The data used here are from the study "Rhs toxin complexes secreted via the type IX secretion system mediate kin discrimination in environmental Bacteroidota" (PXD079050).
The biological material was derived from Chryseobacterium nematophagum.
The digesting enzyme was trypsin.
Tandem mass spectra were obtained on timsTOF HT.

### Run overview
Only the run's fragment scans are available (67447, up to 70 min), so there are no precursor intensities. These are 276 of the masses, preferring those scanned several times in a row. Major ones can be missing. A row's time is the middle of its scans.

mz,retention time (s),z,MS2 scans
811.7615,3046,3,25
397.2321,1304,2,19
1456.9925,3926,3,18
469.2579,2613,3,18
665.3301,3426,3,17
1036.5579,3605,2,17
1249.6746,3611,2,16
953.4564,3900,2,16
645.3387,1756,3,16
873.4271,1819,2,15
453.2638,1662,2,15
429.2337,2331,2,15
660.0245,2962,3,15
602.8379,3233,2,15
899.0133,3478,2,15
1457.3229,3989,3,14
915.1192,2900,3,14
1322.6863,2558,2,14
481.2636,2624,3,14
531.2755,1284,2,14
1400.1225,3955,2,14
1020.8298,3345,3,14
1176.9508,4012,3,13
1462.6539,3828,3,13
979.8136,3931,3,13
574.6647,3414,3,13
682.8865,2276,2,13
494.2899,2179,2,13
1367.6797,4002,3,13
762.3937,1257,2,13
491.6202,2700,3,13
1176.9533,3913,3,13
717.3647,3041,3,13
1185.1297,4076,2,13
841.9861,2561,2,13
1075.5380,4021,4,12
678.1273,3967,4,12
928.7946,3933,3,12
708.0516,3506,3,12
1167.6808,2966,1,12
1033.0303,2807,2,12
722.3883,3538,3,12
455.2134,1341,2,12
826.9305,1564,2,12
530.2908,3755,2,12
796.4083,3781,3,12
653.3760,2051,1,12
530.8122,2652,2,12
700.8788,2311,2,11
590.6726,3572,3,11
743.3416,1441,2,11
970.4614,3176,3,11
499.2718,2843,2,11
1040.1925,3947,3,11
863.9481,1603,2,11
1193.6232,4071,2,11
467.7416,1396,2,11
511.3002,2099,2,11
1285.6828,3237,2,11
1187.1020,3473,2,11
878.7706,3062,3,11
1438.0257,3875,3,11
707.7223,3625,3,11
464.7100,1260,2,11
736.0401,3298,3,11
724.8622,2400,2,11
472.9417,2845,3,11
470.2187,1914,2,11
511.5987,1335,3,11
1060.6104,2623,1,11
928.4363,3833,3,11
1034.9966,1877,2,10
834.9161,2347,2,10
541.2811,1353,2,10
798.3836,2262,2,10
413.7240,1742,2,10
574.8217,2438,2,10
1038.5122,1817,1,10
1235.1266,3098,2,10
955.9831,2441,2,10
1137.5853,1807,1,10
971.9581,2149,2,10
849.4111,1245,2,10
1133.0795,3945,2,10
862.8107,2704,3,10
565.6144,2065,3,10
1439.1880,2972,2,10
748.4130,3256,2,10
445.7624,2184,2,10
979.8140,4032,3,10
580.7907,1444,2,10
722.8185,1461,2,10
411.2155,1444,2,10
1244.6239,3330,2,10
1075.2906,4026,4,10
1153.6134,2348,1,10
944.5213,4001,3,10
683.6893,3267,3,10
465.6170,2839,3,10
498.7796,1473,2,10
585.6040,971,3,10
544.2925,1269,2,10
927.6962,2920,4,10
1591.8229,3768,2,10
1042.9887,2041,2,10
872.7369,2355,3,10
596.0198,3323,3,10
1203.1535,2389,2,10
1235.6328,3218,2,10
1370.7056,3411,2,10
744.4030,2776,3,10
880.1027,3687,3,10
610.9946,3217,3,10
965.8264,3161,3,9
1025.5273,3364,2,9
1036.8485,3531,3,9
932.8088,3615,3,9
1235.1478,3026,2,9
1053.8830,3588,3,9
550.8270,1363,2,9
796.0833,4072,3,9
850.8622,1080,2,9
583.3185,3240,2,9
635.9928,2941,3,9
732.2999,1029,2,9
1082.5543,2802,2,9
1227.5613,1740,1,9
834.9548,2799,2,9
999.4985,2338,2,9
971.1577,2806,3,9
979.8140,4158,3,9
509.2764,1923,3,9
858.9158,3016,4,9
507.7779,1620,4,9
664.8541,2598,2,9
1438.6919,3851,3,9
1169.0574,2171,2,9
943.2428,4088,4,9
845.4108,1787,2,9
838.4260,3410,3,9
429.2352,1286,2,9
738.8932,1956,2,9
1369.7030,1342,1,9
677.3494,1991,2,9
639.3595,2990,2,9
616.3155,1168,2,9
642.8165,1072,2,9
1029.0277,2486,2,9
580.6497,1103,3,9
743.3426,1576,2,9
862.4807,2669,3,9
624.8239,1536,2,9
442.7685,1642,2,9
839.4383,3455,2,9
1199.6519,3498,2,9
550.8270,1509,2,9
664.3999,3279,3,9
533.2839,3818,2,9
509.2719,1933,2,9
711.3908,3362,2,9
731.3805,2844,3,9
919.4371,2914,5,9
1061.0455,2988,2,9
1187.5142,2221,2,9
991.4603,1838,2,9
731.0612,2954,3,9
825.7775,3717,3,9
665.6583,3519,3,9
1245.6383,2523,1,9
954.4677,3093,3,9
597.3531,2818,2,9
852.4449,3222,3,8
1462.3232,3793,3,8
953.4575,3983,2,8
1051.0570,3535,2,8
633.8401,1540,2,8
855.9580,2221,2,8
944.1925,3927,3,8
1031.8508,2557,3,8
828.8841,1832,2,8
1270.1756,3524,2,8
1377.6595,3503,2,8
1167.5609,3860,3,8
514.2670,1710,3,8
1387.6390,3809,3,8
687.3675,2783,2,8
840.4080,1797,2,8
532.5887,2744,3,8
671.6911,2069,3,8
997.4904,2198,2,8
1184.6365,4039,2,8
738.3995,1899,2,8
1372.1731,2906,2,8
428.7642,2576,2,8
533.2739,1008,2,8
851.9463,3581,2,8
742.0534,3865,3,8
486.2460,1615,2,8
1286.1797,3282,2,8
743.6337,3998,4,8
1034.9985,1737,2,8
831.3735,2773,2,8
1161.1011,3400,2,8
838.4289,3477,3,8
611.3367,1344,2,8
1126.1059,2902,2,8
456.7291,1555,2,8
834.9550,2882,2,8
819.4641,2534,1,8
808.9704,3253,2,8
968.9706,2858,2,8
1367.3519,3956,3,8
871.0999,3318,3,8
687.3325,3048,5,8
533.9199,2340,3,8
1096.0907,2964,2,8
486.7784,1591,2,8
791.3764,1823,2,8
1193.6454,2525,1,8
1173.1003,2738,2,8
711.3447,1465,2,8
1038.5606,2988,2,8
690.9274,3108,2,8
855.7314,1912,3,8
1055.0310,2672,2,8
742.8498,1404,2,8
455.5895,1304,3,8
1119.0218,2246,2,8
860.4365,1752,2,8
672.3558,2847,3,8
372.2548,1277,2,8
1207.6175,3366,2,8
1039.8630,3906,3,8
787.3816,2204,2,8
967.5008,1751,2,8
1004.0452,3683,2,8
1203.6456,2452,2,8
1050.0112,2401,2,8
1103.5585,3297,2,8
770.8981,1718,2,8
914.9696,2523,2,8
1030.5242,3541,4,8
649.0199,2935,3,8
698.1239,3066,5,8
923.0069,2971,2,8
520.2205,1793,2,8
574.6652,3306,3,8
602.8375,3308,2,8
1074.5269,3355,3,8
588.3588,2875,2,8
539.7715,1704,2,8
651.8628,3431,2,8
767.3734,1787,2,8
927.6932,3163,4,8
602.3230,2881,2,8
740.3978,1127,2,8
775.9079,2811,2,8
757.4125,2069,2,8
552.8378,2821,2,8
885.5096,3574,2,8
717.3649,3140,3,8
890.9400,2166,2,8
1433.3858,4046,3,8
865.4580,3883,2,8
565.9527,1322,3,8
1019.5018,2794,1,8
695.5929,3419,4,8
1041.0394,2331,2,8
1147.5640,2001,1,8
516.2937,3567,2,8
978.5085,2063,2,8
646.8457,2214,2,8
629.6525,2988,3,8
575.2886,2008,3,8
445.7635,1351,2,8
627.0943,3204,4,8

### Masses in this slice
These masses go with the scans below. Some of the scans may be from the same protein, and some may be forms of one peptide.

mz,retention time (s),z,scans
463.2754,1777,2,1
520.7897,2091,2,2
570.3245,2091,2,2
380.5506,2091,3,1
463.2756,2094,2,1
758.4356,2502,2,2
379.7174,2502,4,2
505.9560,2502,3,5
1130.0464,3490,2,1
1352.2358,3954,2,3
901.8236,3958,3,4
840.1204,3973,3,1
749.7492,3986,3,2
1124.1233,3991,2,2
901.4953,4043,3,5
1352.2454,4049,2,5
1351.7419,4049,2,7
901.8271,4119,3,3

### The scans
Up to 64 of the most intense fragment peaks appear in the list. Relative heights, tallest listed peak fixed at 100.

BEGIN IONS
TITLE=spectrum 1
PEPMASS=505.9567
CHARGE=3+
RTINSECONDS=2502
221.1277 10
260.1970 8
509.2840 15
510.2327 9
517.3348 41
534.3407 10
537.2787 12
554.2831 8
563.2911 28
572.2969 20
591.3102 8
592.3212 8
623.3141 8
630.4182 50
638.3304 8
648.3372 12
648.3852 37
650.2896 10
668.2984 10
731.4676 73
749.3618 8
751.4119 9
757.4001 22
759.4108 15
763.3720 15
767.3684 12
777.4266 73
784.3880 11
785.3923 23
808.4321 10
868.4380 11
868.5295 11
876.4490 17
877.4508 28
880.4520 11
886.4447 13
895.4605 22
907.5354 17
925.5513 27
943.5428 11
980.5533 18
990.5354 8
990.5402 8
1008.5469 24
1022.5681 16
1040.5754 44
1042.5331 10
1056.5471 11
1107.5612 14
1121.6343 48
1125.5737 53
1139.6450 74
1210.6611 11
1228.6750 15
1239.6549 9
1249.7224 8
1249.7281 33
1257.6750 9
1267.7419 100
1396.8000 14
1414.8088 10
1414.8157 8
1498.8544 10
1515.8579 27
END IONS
Assignments: 221.1277 (a2), 260.1970 (y2), 517.3348 (y5), 563.2911 (b11-H2O^2), 572.2969 (b11^2), 591.3102 (b5), 630.4182 (y6), 648.3372 (b6), 731.4676 (y7), 757.4001 (a7), 785.3923 (b7), 868.4380 (b8-H2O), 868.5295 (y8), 886.4447 (b8), 907.5354 (y9-H2O), 925.5513 (y9), 1022.5681 (y10-H2O), 1040.5754 (y10), 1056.5471 (b10), 1121.6343 (y11-H2O), 1125.5737 (b11-H2O), 1139.6450 (y11), 1249.7281 (y12-H2O), 1267.7419 (y12), 1396.8000 (y13-H2O), 1414.8088 (y13), 1515.8579 (p)
Leading candidate: TFKVDGHTLGSLLK
Match confidence: confident, 99%
Other possibilities: n/a

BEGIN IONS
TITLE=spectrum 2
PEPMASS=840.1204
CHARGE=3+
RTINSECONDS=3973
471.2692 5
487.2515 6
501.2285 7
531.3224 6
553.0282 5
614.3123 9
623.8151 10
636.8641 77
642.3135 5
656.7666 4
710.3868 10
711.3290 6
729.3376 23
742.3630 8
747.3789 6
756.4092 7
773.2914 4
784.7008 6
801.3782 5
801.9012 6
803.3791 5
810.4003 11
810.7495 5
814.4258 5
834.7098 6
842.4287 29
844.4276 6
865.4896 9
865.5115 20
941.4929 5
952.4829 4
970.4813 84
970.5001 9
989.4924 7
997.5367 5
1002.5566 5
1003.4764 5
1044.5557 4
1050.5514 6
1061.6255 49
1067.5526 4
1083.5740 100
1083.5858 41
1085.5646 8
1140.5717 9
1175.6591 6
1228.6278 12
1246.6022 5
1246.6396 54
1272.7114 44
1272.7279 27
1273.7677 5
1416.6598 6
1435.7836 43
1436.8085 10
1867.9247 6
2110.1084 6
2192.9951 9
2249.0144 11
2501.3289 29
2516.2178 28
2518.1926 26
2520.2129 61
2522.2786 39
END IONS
Assignments: 501.2285 (b5), 531.3224 (y9^2), 614.3123 (b6), 636.8641 (y11^2), 642.3135 (int(PSTQLD)), 711.3290 (b7-H2O), 729.3376 (b7), 814.4258 (a8), 842.4287 (b8), 865.5115 (y7), 952.4829 (b9-H2O), 970.4813 (b9), 1061.6255 (y9), 1083.5740 (b10), 1175.6591 (y10), 1228.6278 (b11-H2O), 1246.6396 (b11), 1272.7279 (y11), 1435.7836 (y12), 2110.1084 (b19)
Leading candidate: SPSTQLDIQIYPNPVTEILYVK
Match confidence: confident, 99%
Other possibilities: n/a

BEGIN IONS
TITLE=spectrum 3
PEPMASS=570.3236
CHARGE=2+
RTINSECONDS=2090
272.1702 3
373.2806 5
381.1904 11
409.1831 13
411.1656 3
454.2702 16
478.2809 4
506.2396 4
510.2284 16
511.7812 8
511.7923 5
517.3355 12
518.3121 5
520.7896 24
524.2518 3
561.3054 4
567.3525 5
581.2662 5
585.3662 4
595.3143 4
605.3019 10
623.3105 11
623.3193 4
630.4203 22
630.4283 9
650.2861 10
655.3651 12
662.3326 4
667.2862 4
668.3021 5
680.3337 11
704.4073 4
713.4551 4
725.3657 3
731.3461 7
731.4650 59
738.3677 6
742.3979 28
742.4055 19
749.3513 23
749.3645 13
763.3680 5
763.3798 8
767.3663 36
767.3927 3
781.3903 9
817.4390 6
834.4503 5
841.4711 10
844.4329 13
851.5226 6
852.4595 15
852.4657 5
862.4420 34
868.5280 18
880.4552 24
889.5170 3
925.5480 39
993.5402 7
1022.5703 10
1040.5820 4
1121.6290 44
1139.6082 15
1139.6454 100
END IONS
Compared with scan 1, this peptide measures about 376.22 Da lighter. Recurring here: scan 1's y5, y6, y7, y8, y9 and y10. Moved by the same mass: scan 1's b7 to 409.1831 (b4 here), b8 to 510.2284 (b5 here), b10 to 680.3337 (b7 here).
Assignments: 373.2806 (y3), 381.1904 (a4), 409.1831 (b4), 411.1656 (int(DGHT)), 454.2702 (y9-H2O^2), 510.2284 (b5), 511.7812 (y10-H2O^2), 517.3355 (y5), 520.7896 (y10^2), 605.3019 (b6-H2O), 623.3105 (b6), 630.4203 (y6), 662.3326 (b7-H2O), 680.3337 (b7), 713.4551 (y7-H2O), 731.4650 (y7), 749.3513 (b8-H2O), 767.3663 (b8), 852.4595 (a9), 862.4420 (b9-H2O), 868.5280 (y8), 880.4552 (b9), 925.5480 (y9), 993.5402 (b10), 1022.5703 (y10-H2O), 1040.5820 (y10), 1139.6454 (p)
Leading candidate: VDGHTLGSLLK
Match confidence: confident, 99%
Other possibilities: n/a

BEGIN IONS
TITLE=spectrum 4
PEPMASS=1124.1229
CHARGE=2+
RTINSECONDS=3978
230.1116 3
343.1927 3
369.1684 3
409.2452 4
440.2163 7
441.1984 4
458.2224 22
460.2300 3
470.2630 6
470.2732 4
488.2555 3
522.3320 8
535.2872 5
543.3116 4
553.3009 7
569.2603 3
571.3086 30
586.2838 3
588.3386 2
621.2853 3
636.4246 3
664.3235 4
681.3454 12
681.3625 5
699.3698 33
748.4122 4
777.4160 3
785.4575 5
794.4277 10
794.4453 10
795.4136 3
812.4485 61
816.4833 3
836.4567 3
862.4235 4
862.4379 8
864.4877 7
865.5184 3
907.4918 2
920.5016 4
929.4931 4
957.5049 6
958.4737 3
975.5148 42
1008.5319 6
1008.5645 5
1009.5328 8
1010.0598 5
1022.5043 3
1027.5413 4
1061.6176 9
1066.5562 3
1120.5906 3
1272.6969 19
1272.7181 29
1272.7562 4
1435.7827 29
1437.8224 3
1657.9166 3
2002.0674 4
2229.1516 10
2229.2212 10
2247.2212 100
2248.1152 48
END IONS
Relative to scan 2, the neutral mass is about 271.11 Da lighter. Recurring here: scan 2's y7, y9, y11 and y12. Moved by the same mass: that scan's b7 to 458.2224 (b4 here), b8 to 571.3086 (b5 here), b9 to 699.3698 (b6 here), b10 to 812.4485 (b7 here), b11 to 975.5148 (b8 here).
Assignments: 230.1116 (b2), 343.1927 (b3), 409.2452 (y3), 440.2163 (b4-H2O), 441.1984 (b4-NH3), 458.2224 (b4), 470.2630 (int(QLDI)), 522.3320 (y4), 543.3116 (a5), 553.3009 (b5-H2O), 571.3086 (b5), 588.3386 (y10^2), 681.3625 (b6-H2O), 699.3698 (b6), 794.4453 (b7-H2O), 795.4136 (b7-NH3), 812.4485 (b7), 865.5184 (y7), 957.5049 (b8-H2O), 958.4737 (b8-NH3), 975.5148 (b8), 1061.6176 (y9), 1272.7181 (y11), 1435.7827 (y12), 2002.0674 (b17), 2247.2212 (p)
Leading candidate: TQLDIQIYPNPVTEILYVK
Match confidence: confident, 99%
Other possibilities: n/a

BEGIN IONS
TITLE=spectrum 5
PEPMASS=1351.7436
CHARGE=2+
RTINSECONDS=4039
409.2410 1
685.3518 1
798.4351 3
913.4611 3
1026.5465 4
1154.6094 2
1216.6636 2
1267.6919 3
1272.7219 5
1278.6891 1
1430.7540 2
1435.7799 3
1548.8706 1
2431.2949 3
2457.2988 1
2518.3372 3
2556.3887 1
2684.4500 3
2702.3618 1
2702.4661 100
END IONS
Against scan 2, the neutral mass is about 184.13 Da heavier. Shared peaks include that scan's y11 and y12. Shifted by that mass: scan 2's b5 to 685.3518 (b7 here), b6 to 798.4351 (b8 here), b7 to 913.4611 (b9 here), b8 to 1026.5465 (b10 here), b9 to 1154.6094 (b11 here).
Assignments: 409.2410 (y3), 685.3518 (b7), 798.4351 (b8), 913.4611 (b9), 1026.5465 (b10), 1154.6094 (b11), 1267.6919 (b12), 1272.7219 (y11), 1430.7540 (b13), 1435.7799 (y12), 1548.8706 (y13), 2431.2949 (y21), 2457.2988 (b22), 2518.3372 (y22), 2556.3887 (b23), 2702.4661 (p)
Leading candidate: LASPSTQLDIQIYPNPVTEILYVK
Match confidence: confident, 99%
Other possibilities: n/a

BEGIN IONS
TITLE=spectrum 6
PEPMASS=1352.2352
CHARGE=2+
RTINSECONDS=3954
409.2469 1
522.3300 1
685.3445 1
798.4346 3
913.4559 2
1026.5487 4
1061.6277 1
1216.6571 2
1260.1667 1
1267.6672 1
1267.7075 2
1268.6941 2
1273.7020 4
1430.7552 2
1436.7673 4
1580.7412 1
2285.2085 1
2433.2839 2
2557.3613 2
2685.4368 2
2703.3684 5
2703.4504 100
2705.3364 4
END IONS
Relative to scan 5, the neutral mass is about 0.98 Da heavier. Shared peaks include that scan's b7, b8, b9, b10, b12, b13 and y3. Shifted by that mass: scan 5's b23 to 2557.3613, y11 to 1273.7020, y12 to 1436.7673.
Assignments: 409.2469 (y3), 522.3300 (y4), 685.3445 (b7), 798.4346 (b8), 913.4559 (b9), 1026.5487 (b10), 1061.6277 (y9), 1216.6571 (y21^2), 1260.1667 (y22^2), 1267.7075 (b12), 1273.7020 (y11), 1430.7552 (b13), 1436.7673 (y12), 2557.3613 (b23), 2703.4504 (p)
Leading candidate: LASPSTQLDIQIYPN(+0.98)PVTEILYVK
Match confidence: probable, 95%
Other possibilities: n/a

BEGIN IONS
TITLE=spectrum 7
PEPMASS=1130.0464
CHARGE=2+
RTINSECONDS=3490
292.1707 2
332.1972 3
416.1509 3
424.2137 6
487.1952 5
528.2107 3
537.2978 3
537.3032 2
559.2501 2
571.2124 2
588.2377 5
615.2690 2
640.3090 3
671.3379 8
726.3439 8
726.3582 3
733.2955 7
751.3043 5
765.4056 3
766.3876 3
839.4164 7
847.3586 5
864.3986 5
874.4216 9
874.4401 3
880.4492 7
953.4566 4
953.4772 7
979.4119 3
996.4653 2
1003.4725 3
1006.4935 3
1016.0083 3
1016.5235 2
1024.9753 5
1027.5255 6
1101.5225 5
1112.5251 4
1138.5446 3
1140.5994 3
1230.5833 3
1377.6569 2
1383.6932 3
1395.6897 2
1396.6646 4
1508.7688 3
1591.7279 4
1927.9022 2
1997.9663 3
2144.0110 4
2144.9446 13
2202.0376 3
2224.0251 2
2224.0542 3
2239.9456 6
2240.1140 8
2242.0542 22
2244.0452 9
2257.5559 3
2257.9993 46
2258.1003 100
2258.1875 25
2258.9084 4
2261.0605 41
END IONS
Assignments: 416.1509 (b3), 487.1952 (b4), 571.2124 (b5-NH3), 588.2377 (b5), 726.3439 (y7), 733.2955 (b6-H2O), 751.3043 (b6), 839.4164 (y8), 847.3586 (b7-NH3), 864.3986 (b7), 953.4772 (y9), 1006.4935 (y18-H2O^2), 1377.6569 (y13-H2O), 1395.6897 (y13), 1508.7688 (y14), 2144.0110 (y19)
Leading candidate: DNWATYINNTLNLSNYAGSK
Match confidence: probable, 90%
Other possibilities: n/a
Apparently also in the isolation window: FLAADENIQDIFNTQIYNK [z=2] - 332.1972 (b3), 537.3032 (y4), 880.4492 (y7), 1027.5255 (y8), 1140.5994 (y9), 1383.6932 (y11)

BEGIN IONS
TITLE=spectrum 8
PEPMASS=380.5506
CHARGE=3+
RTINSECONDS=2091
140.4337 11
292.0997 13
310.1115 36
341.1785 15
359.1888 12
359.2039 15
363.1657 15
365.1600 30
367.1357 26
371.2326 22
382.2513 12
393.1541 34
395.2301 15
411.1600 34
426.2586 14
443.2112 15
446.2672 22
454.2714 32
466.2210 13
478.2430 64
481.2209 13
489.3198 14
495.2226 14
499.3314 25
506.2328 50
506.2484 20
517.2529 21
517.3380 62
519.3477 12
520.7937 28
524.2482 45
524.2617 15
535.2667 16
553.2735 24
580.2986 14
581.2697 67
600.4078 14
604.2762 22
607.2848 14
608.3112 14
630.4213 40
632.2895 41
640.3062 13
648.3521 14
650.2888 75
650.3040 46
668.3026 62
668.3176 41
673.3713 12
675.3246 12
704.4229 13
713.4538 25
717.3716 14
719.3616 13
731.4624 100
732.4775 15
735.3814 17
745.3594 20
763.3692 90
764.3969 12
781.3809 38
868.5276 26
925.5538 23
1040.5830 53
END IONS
Same neutral mass as scan 3, in a different charge state and at about the same time. The peaks in common include scan 3's y5, y6, y7, y8, y9, y10 and y10^2.
Assignments: 371.2326 (int(LGSL)), 426.2586 (y8-NH3^2), 454.2714 (y9-H2O^2), 499.3314 (y5-H2O), 517.3380 (y5), 520.7937 (y10^2), 630.4213 (y6), 713.4538 (y7-H2O), 731.4624 (y7), 868.5276 (y8), 925.5538 (y9), 1040.5830 (y10)
Leading candidate: VDGHTLGSLLK
Match confidence: confident, 99%
Other possibilities: n/a

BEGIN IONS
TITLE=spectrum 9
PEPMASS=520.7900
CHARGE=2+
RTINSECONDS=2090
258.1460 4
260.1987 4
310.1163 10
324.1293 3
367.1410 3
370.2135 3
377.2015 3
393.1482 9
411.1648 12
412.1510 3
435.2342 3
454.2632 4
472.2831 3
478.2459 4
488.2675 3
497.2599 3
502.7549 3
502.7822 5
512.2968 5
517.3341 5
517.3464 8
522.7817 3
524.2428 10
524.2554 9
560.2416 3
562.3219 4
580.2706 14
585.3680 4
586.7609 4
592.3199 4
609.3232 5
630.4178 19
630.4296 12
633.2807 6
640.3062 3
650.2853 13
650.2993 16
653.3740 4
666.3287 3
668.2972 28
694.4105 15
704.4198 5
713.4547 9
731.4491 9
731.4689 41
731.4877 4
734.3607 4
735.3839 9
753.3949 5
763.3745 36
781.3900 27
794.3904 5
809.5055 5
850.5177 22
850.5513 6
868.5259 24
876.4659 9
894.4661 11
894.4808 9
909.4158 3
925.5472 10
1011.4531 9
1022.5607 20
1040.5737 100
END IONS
Relative to scan 8, this peptide measures about 99.06 Da lighter. Recurring here: scan 8's y5, y6, y7, y8 and y9.
Assignments: 258.1460 (int(LGS)), 260.1987 (y2), 310.1163 (b3), 393.1482 (b4-H2O), 411.1648 (b4), 454.2632 (y9-H2O^2), 517.3341 (y5), 524.2428 (b5), 630.4178 (y6), 640.3062 (a7), 650.2853 (b7-H2O), 668.2972 (b7), 713.4547 (y7-H2O), 731.4689 (y7), 753.3949 (a8), 763.3745 (b8-H2O), 781.3900 (b8), 850.5177 (y8-H2O), 868.5259 (y8), 876.4659 (b9-H2O), 894.4661 (b9), 925.5472 (y9), 1040.5737 (p)
Leading candidate: DGHTLGSLLK
Match confidence: confident, 99%
Other possibilities: n/a

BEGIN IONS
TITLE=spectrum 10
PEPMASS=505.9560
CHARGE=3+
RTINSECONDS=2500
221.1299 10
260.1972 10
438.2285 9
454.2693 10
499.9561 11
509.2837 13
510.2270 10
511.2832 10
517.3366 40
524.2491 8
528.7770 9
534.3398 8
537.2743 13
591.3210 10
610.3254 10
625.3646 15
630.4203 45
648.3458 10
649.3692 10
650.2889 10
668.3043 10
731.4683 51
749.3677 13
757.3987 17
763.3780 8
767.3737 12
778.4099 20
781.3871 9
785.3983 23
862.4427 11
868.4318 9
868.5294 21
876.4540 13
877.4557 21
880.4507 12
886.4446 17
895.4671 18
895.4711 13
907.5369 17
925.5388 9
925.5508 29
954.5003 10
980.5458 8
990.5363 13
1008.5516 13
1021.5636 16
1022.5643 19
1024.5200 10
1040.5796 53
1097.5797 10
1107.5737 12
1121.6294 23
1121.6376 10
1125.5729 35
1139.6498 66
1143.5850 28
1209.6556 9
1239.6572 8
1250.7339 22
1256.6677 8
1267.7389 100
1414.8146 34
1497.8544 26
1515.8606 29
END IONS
The same precursor as scan 1 and at about the same time. The peaks in common include scan 1's y6, y7, y8, y9, y10, y11, y12 and y13.
Assignments: 221.1299 (a2), 260.1972 (y2), 454.2693 (y9-H2O^2), 499.9561 (p-H2O^3), 517.3366 (y5), 528.7770 (b10^2), 591.3210 (b5), 625.3646 (y12-H2O^2), 630.4203 (y6), 648.3458 (b6), 731.4683 (y7), 757.3987 (a7), 785.3983 (b7), 868.4318 (b8-H2O), 868.5294 (y8), 886.4446 (b8), 907.5369 (y9-H2O), 925.5508 (y9), 1022.5643 (y10-H2O), 1040.5796 (y10), 1121.6294 (y11-H2O), 1125.5729 (b11-H2O), 1139.6498 (y11), 1143.5850 (b11), 1256.6677 (b12), 1267.7389 (y12), 1414.8146 (y13), 1515.8606 (p)
Leading candidate: TFKVDGHTLGSLLK
Match confidence: confident, 99%
Other possibilities: n/a

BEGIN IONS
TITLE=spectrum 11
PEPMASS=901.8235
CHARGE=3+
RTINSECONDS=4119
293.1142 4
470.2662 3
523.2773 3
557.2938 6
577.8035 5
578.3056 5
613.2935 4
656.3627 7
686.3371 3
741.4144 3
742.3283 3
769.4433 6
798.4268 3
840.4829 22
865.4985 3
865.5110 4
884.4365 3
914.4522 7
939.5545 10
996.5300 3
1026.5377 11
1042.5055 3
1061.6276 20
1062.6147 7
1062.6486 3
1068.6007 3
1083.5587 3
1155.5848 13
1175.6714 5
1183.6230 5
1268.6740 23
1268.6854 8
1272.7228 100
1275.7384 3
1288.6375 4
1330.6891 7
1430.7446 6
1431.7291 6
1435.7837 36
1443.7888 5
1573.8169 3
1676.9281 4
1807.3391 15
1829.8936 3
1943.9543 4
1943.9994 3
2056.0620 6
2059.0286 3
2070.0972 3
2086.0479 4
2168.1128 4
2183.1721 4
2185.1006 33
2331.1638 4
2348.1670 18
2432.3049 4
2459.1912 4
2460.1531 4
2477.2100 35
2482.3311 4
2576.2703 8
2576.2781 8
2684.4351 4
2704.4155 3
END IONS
Relative to scan 5, this peptide measures about 0.98 Da heavier. The peaks in common include that scan's y11 and y12. Shifted by that mass: scan 5's b7 to 686.3371, b9 to 914.4522, b11 to 1155.5848, b12 to 1268.6740, b13 to 1431.7291.
Assignments: 557.2938 (b6), 686.3371 (b7), 865.4985 (y7), 914.4522 (b9), 1061.6276 (y9), 1155.5848 (b11), 1175.6714 (y10), 1268.6740 (b12), 1272.7228 (y11), 1431.7291 (b13), 1435.7837 (y12), 1676.9281 (y14), 2432.3049 (y21)
Leading candidate: LASPSTQ(+0.98)LDIQIYPNPVTEILYVK
Match confidence: probable, 90%
Other possibilities: n/a

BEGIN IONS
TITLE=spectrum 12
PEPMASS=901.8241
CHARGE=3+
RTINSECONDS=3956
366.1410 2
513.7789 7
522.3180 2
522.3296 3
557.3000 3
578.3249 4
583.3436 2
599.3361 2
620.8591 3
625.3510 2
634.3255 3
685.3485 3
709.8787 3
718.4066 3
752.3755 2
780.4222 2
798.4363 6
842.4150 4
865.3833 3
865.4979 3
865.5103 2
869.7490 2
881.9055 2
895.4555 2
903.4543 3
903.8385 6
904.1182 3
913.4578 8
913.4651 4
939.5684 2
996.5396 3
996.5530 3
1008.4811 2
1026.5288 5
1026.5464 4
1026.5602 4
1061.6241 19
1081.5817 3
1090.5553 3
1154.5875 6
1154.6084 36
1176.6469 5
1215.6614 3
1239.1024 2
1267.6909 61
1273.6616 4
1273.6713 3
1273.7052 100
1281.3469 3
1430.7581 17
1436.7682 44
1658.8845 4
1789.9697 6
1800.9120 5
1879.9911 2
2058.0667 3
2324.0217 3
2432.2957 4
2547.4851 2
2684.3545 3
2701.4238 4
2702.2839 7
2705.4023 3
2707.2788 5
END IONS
Same precursor as scan 11, but 3 min earlier. A modification may sit on another residue here, which would move the fragments between the two sites. Shared peaks include that scan's y7, y9 and y21.
Assignments: 522.3296 (y4), 685.3485 (b7), 709.8787 (y12-H2O^2), 780.4222 (b8-H2O), 798.4363 (b8), 865.4979 (y7), 895.4555 (b9-H2O), 913.4651 (b9), 1026.5464 (b10), 1061.6241 (y9), 1154.6084 (b11), 1176.6469 (y10), 1267.6909 (b12), 1273.7052 (y11), 1430.7581 (b13), 1436.7682 (y12), 2432.2957 (y21)
Leading candidate: LASPSTQLDIQIYPN(+0.98)PVTEILYVK
Match confidence: confident, 99%
Other possibilities: n/a

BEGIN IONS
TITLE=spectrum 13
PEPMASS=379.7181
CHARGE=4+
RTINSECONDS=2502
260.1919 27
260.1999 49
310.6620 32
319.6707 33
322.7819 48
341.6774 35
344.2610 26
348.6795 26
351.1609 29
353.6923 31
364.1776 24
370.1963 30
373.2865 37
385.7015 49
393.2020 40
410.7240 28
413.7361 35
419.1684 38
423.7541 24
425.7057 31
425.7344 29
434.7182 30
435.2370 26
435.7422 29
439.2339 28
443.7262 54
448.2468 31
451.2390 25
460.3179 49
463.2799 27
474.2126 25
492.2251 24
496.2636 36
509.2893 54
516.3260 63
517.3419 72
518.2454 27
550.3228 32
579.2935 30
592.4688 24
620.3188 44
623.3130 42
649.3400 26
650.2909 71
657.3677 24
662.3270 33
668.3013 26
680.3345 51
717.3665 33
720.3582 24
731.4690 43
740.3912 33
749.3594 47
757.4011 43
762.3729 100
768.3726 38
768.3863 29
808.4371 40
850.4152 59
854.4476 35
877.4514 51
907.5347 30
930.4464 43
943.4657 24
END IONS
The same neutral mass as scan 10, in a different charge state and at about the same time. The peaks in common include scan 10's y2, y5 and y7.
Assignments: 260.1999 (y2), 373.2865 (y3), 393.2020 (b7^2), 434.7182 (b8-H2O^2), 443.7262 (b8^2), 460.3179 (y4), 463.2799 (y9^2), 517.3419 (y5), 620.3188 (b12-NH3^2), 731.4690 (y7), 768.3726 (b7-NH3), 907.5347 (y9-H2O)
Leading candidate: TFKVDGHTLGSLLK
Match confidence: confident, 99%
Other possibilities: n/a

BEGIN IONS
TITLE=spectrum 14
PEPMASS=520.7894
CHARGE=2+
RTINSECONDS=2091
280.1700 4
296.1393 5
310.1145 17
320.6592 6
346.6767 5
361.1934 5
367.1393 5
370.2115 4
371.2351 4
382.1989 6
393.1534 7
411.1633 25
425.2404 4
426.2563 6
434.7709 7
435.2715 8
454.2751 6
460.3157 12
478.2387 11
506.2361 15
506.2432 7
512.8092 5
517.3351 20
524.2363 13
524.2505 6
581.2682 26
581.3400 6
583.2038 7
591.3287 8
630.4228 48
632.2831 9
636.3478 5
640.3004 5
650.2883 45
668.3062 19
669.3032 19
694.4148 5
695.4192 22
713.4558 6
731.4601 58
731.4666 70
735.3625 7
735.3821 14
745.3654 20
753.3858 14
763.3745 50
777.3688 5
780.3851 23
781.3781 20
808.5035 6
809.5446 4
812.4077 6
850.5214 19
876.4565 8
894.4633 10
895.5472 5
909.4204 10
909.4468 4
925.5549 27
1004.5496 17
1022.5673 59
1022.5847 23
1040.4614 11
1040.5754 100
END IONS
Same precursor as scan 9 and at about the same time. The peaks in common include scan 9's b5, b7, b8, b9, y5, y6, y7 and y9.
Assignments: 310.1145 (b3), 393.1534 (b4-H2O), 411.1633 (b4), 426.2563 (y8-NH3^2), 434.7709 (y8^2), 435.2715 (y8^2 M+1), 454.2751 (y9-H2O^2), 460.3157 (y4), 506.2361 (b5-H2O), 517.3351 (y5), 524.2505 (b5), 581.2682 (b6), 630.4228 (y6), 650.2883 (b7-H2O), 668.3062 (b7), 713.4558 (y7-H2O), 731.4666 (y7), 753.3858 (a8), 763.3745 (b8-H2O), 781.3781 (b8), 850.5214 (y8-H2O), 876.4565 (b9-H2O), 894.4633 (b9), 925.5549 (y9), 1040.5754 (p)
Leading candidate: DGHTLGSLLK
Match confidence: confident, 99%
Other possibilities: n/a

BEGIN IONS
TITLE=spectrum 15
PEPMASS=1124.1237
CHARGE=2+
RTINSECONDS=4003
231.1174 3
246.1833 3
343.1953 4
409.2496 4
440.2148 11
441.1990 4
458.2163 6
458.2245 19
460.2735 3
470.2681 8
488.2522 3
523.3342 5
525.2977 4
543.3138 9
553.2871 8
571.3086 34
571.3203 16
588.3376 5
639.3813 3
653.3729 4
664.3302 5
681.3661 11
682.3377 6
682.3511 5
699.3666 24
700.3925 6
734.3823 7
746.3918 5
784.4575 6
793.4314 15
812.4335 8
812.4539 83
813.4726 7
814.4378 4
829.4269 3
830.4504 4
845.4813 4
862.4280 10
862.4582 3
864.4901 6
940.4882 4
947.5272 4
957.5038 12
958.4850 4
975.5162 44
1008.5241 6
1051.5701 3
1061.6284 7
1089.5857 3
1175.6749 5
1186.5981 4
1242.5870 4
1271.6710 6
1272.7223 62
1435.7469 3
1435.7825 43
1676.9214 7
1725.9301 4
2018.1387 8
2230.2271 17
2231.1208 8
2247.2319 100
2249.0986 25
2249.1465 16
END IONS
The same precursor as scan 4 and at about the same time. The peaks in common include scan 4's b6, b7, b8, y3, y9, y10^2, y11 and y12.
Assignments: 246.1833 (y2), 343.1953 (b3), 409.2496 (y3), 440.2148 (b4-H2O), 441.1990 (b4-NH3), 458.2245 (b4), 488.2522 (int(IYPN)), 543.3138 (a5), 571.3086 (b5), 588.3376 (y10^2), 681.3661 (b6-H2O), 682.3377 (b6-NH3), 699.3666 (b6), 784.4575 (a7), 812.4539 (b7), 830.4504 (y14-NH3^2), 947.5272 (a8), 957.5038 (b8-H2O), 958.4850 (b8-NH3), 975.5162 (b8), 1061.6284 (y9), 1175.6749 (y10), 1186.5981 (b10), 1272.7223 (y11), 1435.7825 (y12), 1676.9214 (y14), 1725.9301 (b15), 2018.1387 (y17), 2247.2319 (p)
Leading candidate: TQLDIQIYPNPVTEILYVK
Match confidence: confident, 99%
Other possibilities: n/a

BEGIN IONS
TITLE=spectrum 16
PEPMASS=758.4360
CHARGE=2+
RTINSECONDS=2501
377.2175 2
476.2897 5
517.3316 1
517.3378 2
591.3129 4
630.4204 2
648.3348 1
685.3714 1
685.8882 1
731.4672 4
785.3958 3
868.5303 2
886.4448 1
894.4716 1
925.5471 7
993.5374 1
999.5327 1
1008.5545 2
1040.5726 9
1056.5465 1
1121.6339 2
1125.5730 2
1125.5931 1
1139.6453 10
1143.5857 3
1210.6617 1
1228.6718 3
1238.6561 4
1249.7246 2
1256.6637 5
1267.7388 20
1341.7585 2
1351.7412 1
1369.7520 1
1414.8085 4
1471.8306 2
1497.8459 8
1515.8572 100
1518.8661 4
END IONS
The same neutral mass as scan 1, at another charge and at about the same time. Recurring here: scan 1's y6, y7, y8, y9, y10, y11, y12 and y13.
Assignments: 377.2175 (b3), 476.2897 (b4), 517.3316 (y5), 591.3129 (b5), 630.4204 (y6), 648.3348 (b6), 685.3714 (b13^2), 731.4672 (y7), 785.3958 (b7), 868.5303 (y8), 886.4448 (b8), 925.5471 (y9), 999.5327 (b9), 1040.5726 (y10), 1056.5465 (b10), 1121.6339 (y11-H2O), 1125.5730 (b11-H2O), 1139.6453 (y11), 1143.5857 (b11), 1228.6718 (a12), 1238.6561 (b12-H2O), 1249.7246 (y12-H2O), 1256.6637 (b12), 1267.7388 (y12), 1341.7585 (a13), 1351.7412 (b13-H2O), 1369.7520 (b13), 1414.8085 (y13), 1515.8572 (p)
Leading candidate: TFKVDGHTLGSLLK
Match confidence: confident, 99%
Other possibilities: n/a

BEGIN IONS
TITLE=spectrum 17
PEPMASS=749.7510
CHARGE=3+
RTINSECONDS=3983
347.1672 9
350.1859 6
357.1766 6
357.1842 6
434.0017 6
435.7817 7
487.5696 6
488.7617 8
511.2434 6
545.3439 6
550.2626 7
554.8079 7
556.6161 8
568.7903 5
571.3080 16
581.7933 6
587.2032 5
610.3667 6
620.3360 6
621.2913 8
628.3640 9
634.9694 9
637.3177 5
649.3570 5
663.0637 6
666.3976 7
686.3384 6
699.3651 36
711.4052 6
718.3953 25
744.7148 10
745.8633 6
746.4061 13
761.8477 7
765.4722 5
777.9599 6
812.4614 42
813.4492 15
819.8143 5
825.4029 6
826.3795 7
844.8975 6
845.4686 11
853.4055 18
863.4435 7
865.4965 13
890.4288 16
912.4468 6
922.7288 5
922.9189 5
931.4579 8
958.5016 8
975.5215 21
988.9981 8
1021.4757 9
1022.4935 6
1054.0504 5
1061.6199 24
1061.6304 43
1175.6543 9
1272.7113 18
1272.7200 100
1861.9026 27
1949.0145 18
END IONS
The same neutral mass as scan 4, in a different charge state and at about the same time. The peaks in common include scan 4's b5, b6, b7, b8, y9 and y11.
Assignments: 357.1766 (int(QLD)), 571.3080 (b5), 699.3651 (b6), 718.3953 (y12^2), 812.4614 (b7), 865.4965 (y7), 958.5016 (b8-NH3), 975.5215 (b8), 1061.6199 (y9), 1175.6543 (y10), 1272.7200 (y11)
Leading candidate: TQLDIQIYPNPVTEILYVK
Match confidence: probable, 90%
Other possibilities: n/a

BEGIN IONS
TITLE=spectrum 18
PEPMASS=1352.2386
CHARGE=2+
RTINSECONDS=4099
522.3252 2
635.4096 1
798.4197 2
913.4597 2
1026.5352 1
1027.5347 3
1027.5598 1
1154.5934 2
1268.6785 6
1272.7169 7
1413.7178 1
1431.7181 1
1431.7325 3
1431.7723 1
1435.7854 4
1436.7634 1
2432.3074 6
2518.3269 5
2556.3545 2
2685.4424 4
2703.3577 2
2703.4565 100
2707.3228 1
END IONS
Assignments: 522.3252 (y4), 635.4096 (y5), 798.4197 (b8), 913.4597 (b9), 1026.5352 (b10), 1027.5347 (b10 M+1), 1154.5934 (b11), 1272.7169 (y11), 1413.7178 (b13-NH3), 1435.7854 (y12), 2518.3269 (y22), 2556.3545 (b23)
Leading candidate: LASPSTQLDIQIYPNPVTEILYVK picked at isotope +1
Match confidence: possible, 40%
Other possibilities: LASPSTQLDIQ(+0.98)IYPNPVTEILYVK [possible, 40%]
Either deamidation, or the instrument picked a heavier isotope.

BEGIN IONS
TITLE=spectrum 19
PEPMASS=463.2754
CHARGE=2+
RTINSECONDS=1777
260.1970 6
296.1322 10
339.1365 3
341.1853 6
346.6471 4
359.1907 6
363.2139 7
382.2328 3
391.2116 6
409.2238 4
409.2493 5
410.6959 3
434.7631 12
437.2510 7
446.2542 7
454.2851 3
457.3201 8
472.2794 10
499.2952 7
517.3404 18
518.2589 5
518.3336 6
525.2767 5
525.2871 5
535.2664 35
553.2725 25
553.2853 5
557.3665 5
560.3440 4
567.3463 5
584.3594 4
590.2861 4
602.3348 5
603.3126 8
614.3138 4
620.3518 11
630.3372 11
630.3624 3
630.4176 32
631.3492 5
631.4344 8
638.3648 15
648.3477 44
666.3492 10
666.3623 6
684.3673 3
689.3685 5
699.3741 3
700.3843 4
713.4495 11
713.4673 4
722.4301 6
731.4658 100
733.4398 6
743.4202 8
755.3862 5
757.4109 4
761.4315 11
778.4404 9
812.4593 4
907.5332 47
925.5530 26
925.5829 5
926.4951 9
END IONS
Against scan 14, this peptide measures about 115.03 Da lighter. The peaks in common include scan 14's y5, y6, y7 and y8^2. Moved by the same mass: scan 14's b4 to 296.1322 (b3 here), b5 to 409.2238 (b4 here), b7 to 553.2725 (b6 here), b8 to 666.3623 (b7 here).
Assignments: 260.1970 (y2), 296.1322 (b3), 359.1907 (int(TLGS)), 391.2116 (b4-H2O), 409.2238 (b4), 434.7631 (y8^2), 517.3404 (y5), 525.2767 (a6), 535.2664 (b6-H2O), 553.2725 (b6), 630.4176 (y6), 638.3648 (a7), 648.3477 (b7-H2O), 666.3623 (b7), 713.4495 (y7-H2O), 731.4658 (y7), 761.4315 (b8-H2O)
Leading candidate: GHTLGSLLK
Match confidence: confident, 99%
Other possibilities: n/a

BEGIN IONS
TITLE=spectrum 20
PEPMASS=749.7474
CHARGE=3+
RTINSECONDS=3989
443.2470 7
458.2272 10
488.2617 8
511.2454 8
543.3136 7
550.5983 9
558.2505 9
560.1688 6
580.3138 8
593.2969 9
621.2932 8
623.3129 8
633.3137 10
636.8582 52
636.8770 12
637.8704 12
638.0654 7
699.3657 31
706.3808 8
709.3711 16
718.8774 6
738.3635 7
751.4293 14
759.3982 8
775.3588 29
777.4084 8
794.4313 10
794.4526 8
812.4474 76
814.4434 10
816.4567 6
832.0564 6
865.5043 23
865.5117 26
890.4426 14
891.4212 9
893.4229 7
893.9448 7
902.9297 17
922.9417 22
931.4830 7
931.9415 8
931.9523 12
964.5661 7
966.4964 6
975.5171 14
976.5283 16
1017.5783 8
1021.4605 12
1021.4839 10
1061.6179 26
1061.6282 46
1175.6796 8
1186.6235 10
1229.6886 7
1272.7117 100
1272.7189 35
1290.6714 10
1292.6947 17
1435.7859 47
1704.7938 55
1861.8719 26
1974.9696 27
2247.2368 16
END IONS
Same precursor as scan 17 and at about the same time. The peaks in common include scan 17's b6, b7, b8, y7, y9, y10 and y11.
Assignments: 458.2272 (b4), 636.8582 (y11^2), 699.3657 (b6), 794.4313 (b7-H2O), 812.4474 (b7), 865.5043 (y7), 964.5661 (y8), 975.5171 (b8), 976.5283 (b8 M+1), 1061.6282 (y9), 1175.6796 (y10), 1186.6235 (b10), 1272.7189 (y11), 1435.7859 (y12), 2247.2368 (p)
Leading candidate: TQLDIQIYPNPVTEILYVK
Match confidence: probable, 90%
Other possibilities: n/a

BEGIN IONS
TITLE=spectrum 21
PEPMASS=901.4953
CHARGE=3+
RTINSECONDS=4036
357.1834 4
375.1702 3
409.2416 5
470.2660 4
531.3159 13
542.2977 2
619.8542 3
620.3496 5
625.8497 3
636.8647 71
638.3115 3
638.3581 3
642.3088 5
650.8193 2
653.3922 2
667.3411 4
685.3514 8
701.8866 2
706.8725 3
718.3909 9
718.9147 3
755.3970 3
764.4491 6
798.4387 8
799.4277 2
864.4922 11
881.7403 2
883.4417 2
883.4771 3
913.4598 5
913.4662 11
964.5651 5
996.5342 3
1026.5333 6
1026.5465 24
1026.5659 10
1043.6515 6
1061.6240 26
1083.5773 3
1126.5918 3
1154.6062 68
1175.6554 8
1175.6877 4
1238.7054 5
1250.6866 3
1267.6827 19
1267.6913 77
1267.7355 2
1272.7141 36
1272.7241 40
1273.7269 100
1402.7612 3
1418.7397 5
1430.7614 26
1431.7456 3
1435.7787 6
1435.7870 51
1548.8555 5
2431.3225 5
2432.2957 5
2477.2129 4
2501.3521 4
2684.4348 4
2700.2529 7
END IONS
The same neutral mass as scan 5, in a different charge state and at about the same time. The peaks in common include that scan's b11, b12, b13, y3, y11, y12, y13 and y21.
Assignments: 409.2416 (y3), 531.3159 (y9^2), 636.8647 (y11^2), 638.3115 (int(PNPVTE)), 642.3088 (int(PSTQLD)), 667.3411 (b7-H2O), 685.3514 (b7), 718.3909 (y12^2), 764.4491 (y6), 798.4387 (b8), 913.4598 (b9), 964.5651 (y8), 1026.5465 (b10), 1061.6240 (y9), 1154.6062 (b11), 1175.6554 (y10), 1250.6866 (b12-NH3), 1267.6913 (b12), 1272.7241 (y11), 1402.7612 (a13), 1418.7397 (y12-NH3), 1430.7614 (b13), 1435.7870 (y12), 1548.8555 (y13), 2431.3225 (y21), 2501.3521 (y22-NH3)
Leading candidate: LASPSTQLDIQIYPNPVTEILYVK
Match confidence: confident, 99%
Other possibilities: n/a

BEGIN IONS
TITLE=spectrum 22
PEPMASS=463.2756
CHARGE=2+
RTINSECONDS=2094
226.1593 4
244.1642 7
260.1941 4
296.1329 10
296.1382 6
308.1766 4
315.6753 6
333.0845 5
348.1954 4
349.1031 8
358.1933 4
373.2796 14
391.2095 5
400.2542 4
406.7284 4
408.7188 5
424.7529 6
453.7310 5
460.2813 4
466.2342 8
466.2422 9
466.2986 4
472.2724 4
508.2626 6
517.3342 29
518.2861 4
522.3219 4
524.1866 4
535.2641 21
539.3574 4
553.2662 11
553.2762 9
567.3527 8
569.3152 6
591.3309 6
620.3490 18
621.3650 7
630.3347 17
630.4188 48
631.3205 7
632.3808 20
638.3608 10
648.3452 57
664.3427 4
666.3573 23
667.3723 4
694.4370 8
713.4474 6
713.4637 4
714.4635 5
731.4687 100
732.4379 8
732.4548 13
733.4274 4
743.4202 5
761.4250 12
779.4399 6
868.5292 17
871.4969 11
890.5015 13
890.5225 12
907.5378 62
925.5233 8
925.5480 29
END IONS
The same precursor as scan 19, but 5 min later. Recurring here: scan 19's b3, b6, b7, y2, y5, y6 and y7.
Assignments: 260.1941 (y2), 296.1329 (b3), 373.2796 (y3), 391.2095 (b4-H2O), 466.2422 (b5), 517.3342 (y5), 535.2641 (b6-H2O), 553.2762 (b6), 630.4188 (y6), 638.3608 (a7), 648.3452 (b7-H2O), 666.3573 (b7), 713.4637 (y7-H2O), 731.4687 (y7), 761.4250 (b8-H2O), 779.4399 (b8), 868.5292 (y8), 925.5480 (p)
Leading candidate: GHTLGSLLK
Match confidence: confident, 99%
Other possibilities: n/a

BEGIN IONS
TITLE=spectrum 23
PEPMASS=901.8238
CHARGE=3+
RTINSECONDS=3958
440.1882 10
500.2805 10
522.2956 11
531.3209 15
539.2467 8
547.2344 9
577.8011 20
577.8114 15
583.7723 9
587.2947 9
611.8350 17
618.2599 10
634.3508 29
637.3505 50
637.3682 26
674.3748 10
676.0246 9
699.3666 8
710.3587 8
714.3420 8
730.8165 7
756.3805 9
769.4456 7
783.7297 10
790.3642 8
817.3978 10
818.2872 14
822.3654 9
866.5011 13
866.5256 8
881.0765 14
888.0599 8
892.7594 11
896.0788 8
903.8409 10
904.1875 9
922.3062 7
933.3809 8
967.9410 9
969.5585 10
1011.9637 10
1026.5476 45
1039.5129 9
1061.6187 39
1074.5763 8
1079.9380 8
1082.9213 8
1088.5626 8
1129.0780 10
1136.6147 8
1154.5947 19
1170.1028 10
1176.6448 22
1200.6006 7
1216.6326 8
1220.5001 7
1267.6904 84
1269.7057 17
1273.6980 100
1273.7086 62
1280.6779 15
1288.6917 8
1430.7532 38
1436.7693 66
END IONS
The same precursor as scan 12 and at about the same time. Shared peaks include that scan's b10, b11, b12, b13, y9, y10, y11 and y12.
Assignments: 531.3209 (y9^2), 637.3505 (y11^2), 1026.5476 (b10), 1061.6187 (y9), 1136.6147 (b11-H2O), 1154.5947 (b11), 1176.6448 (y10), 1216.6326 (y21^2), 1267.6904 (b12), 1273.7086 (y11), 1430.7532 (b13), 1436.7693 (y12)
Leading candidate: LASPSTQLDIQIYPN(+0.98)PVTEILYVK
Match confidence: probable, 85%
Other possibilities: n/a

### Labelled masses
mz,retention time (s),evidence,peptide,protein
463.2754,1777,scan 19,GHTLGSLLK,T9SS C-terminal target domain-containing protein (A0A3M7LG42)
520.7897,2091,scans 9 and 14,DGHTLGSLLK,T9SS C-terminal target domain-containing protein (A0A3M7LG42)
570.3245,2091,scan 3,VDGHTLGSLLK,T9SS C-terminal target domain-containing protein (A0A3M7LG42)
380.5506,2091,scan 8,VDGHTLGSLLK,T9SS C-terminal target domain-containing protein (A0A3M7LG42)
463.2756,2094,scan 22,GHTLGSLLK,T9SS C-terminal target domain-containing protein (A0A3M7LG42)
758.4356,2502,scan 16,TFKVDGHTLGSLLK,T9SS C-terminal target domain-containing protein (A0A3M7LG42)
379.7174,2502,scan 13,TFKVDGHTLGSLLK,T9SS C-terminal target domain-containing protein (A0A3M7LG42)
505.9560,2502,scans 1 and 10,TFKVDGHTLGSLLK,T9SS C-terminal target domain-containing protein (A0A3M7LG42)
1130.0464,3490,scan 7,DNWATYINNTLNLSNYAGSK,T9SS C-terminal target domain-containing protein (A0A3M7LG42)
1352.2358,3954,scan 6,LASPSTQLDIQIYPN(+0.98)PVTEILYVK,T9SS C-terminal target domain-containing protein (A0A3M7LG42)
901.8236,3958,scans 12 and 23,LASPSTQLDIQIYPN(+0.98)PVTEILYVK,T9SS C-terminal target domain-containing protein (A0A3M7LG42)
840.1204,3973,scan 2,SPSTQLDIQIYPNPVTEILYVK,T9SS C-terminal target domain-containing protein (A0A3M7LG42)
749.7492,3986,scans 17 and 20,TQLDIQIYPNPVTEILYVK,T9SS C-terminal target domain-containing protein (A0A3M7LG42)
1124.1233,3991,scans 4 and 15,TQLDIQIYPNPVTEILYVK,T9SS C-terminal target domain-containing protein (A0A3M7LG42)
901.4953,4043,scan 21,LASPSTQLDIQIYPNPVTEILYVK,T9SS C-terminal target domain-containing protein (A0A3M7LG42)
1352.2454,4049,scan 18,LASPSTQLDIQIYPNPVTEILYVK picked at isotope +1 (only a guess),"T9SS C-terminal target domain-containing protein (A0A3M7LG42), if the peptide is right"
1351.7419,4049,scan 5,LASPSTQLDIQIYPNPVTEILYVK,T9SS C-terminal target domain-containing protein (A0A3M7LG42)
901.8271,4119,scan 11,LASPSTQ(+0.98)LDIQIYPNPVTEILYVK,T9SS C-terminal target domain-containing protein (A0A3M7LG42)

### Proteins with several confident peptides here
- Scans 1, 2, 3, 4, 5, 6, 7, 8, 9, 10, 11, 12, 13, 14, 15, 16, 17, 19, 20, 21, 22 and 23: 8 peptides of T9SS C-terminal target domain-containing protein (D1632_03715, A0A3M7LG42). These scans cover residues 114-127, 163-182 and 216-239 of its 301 residues. Scan 18 may belong here too.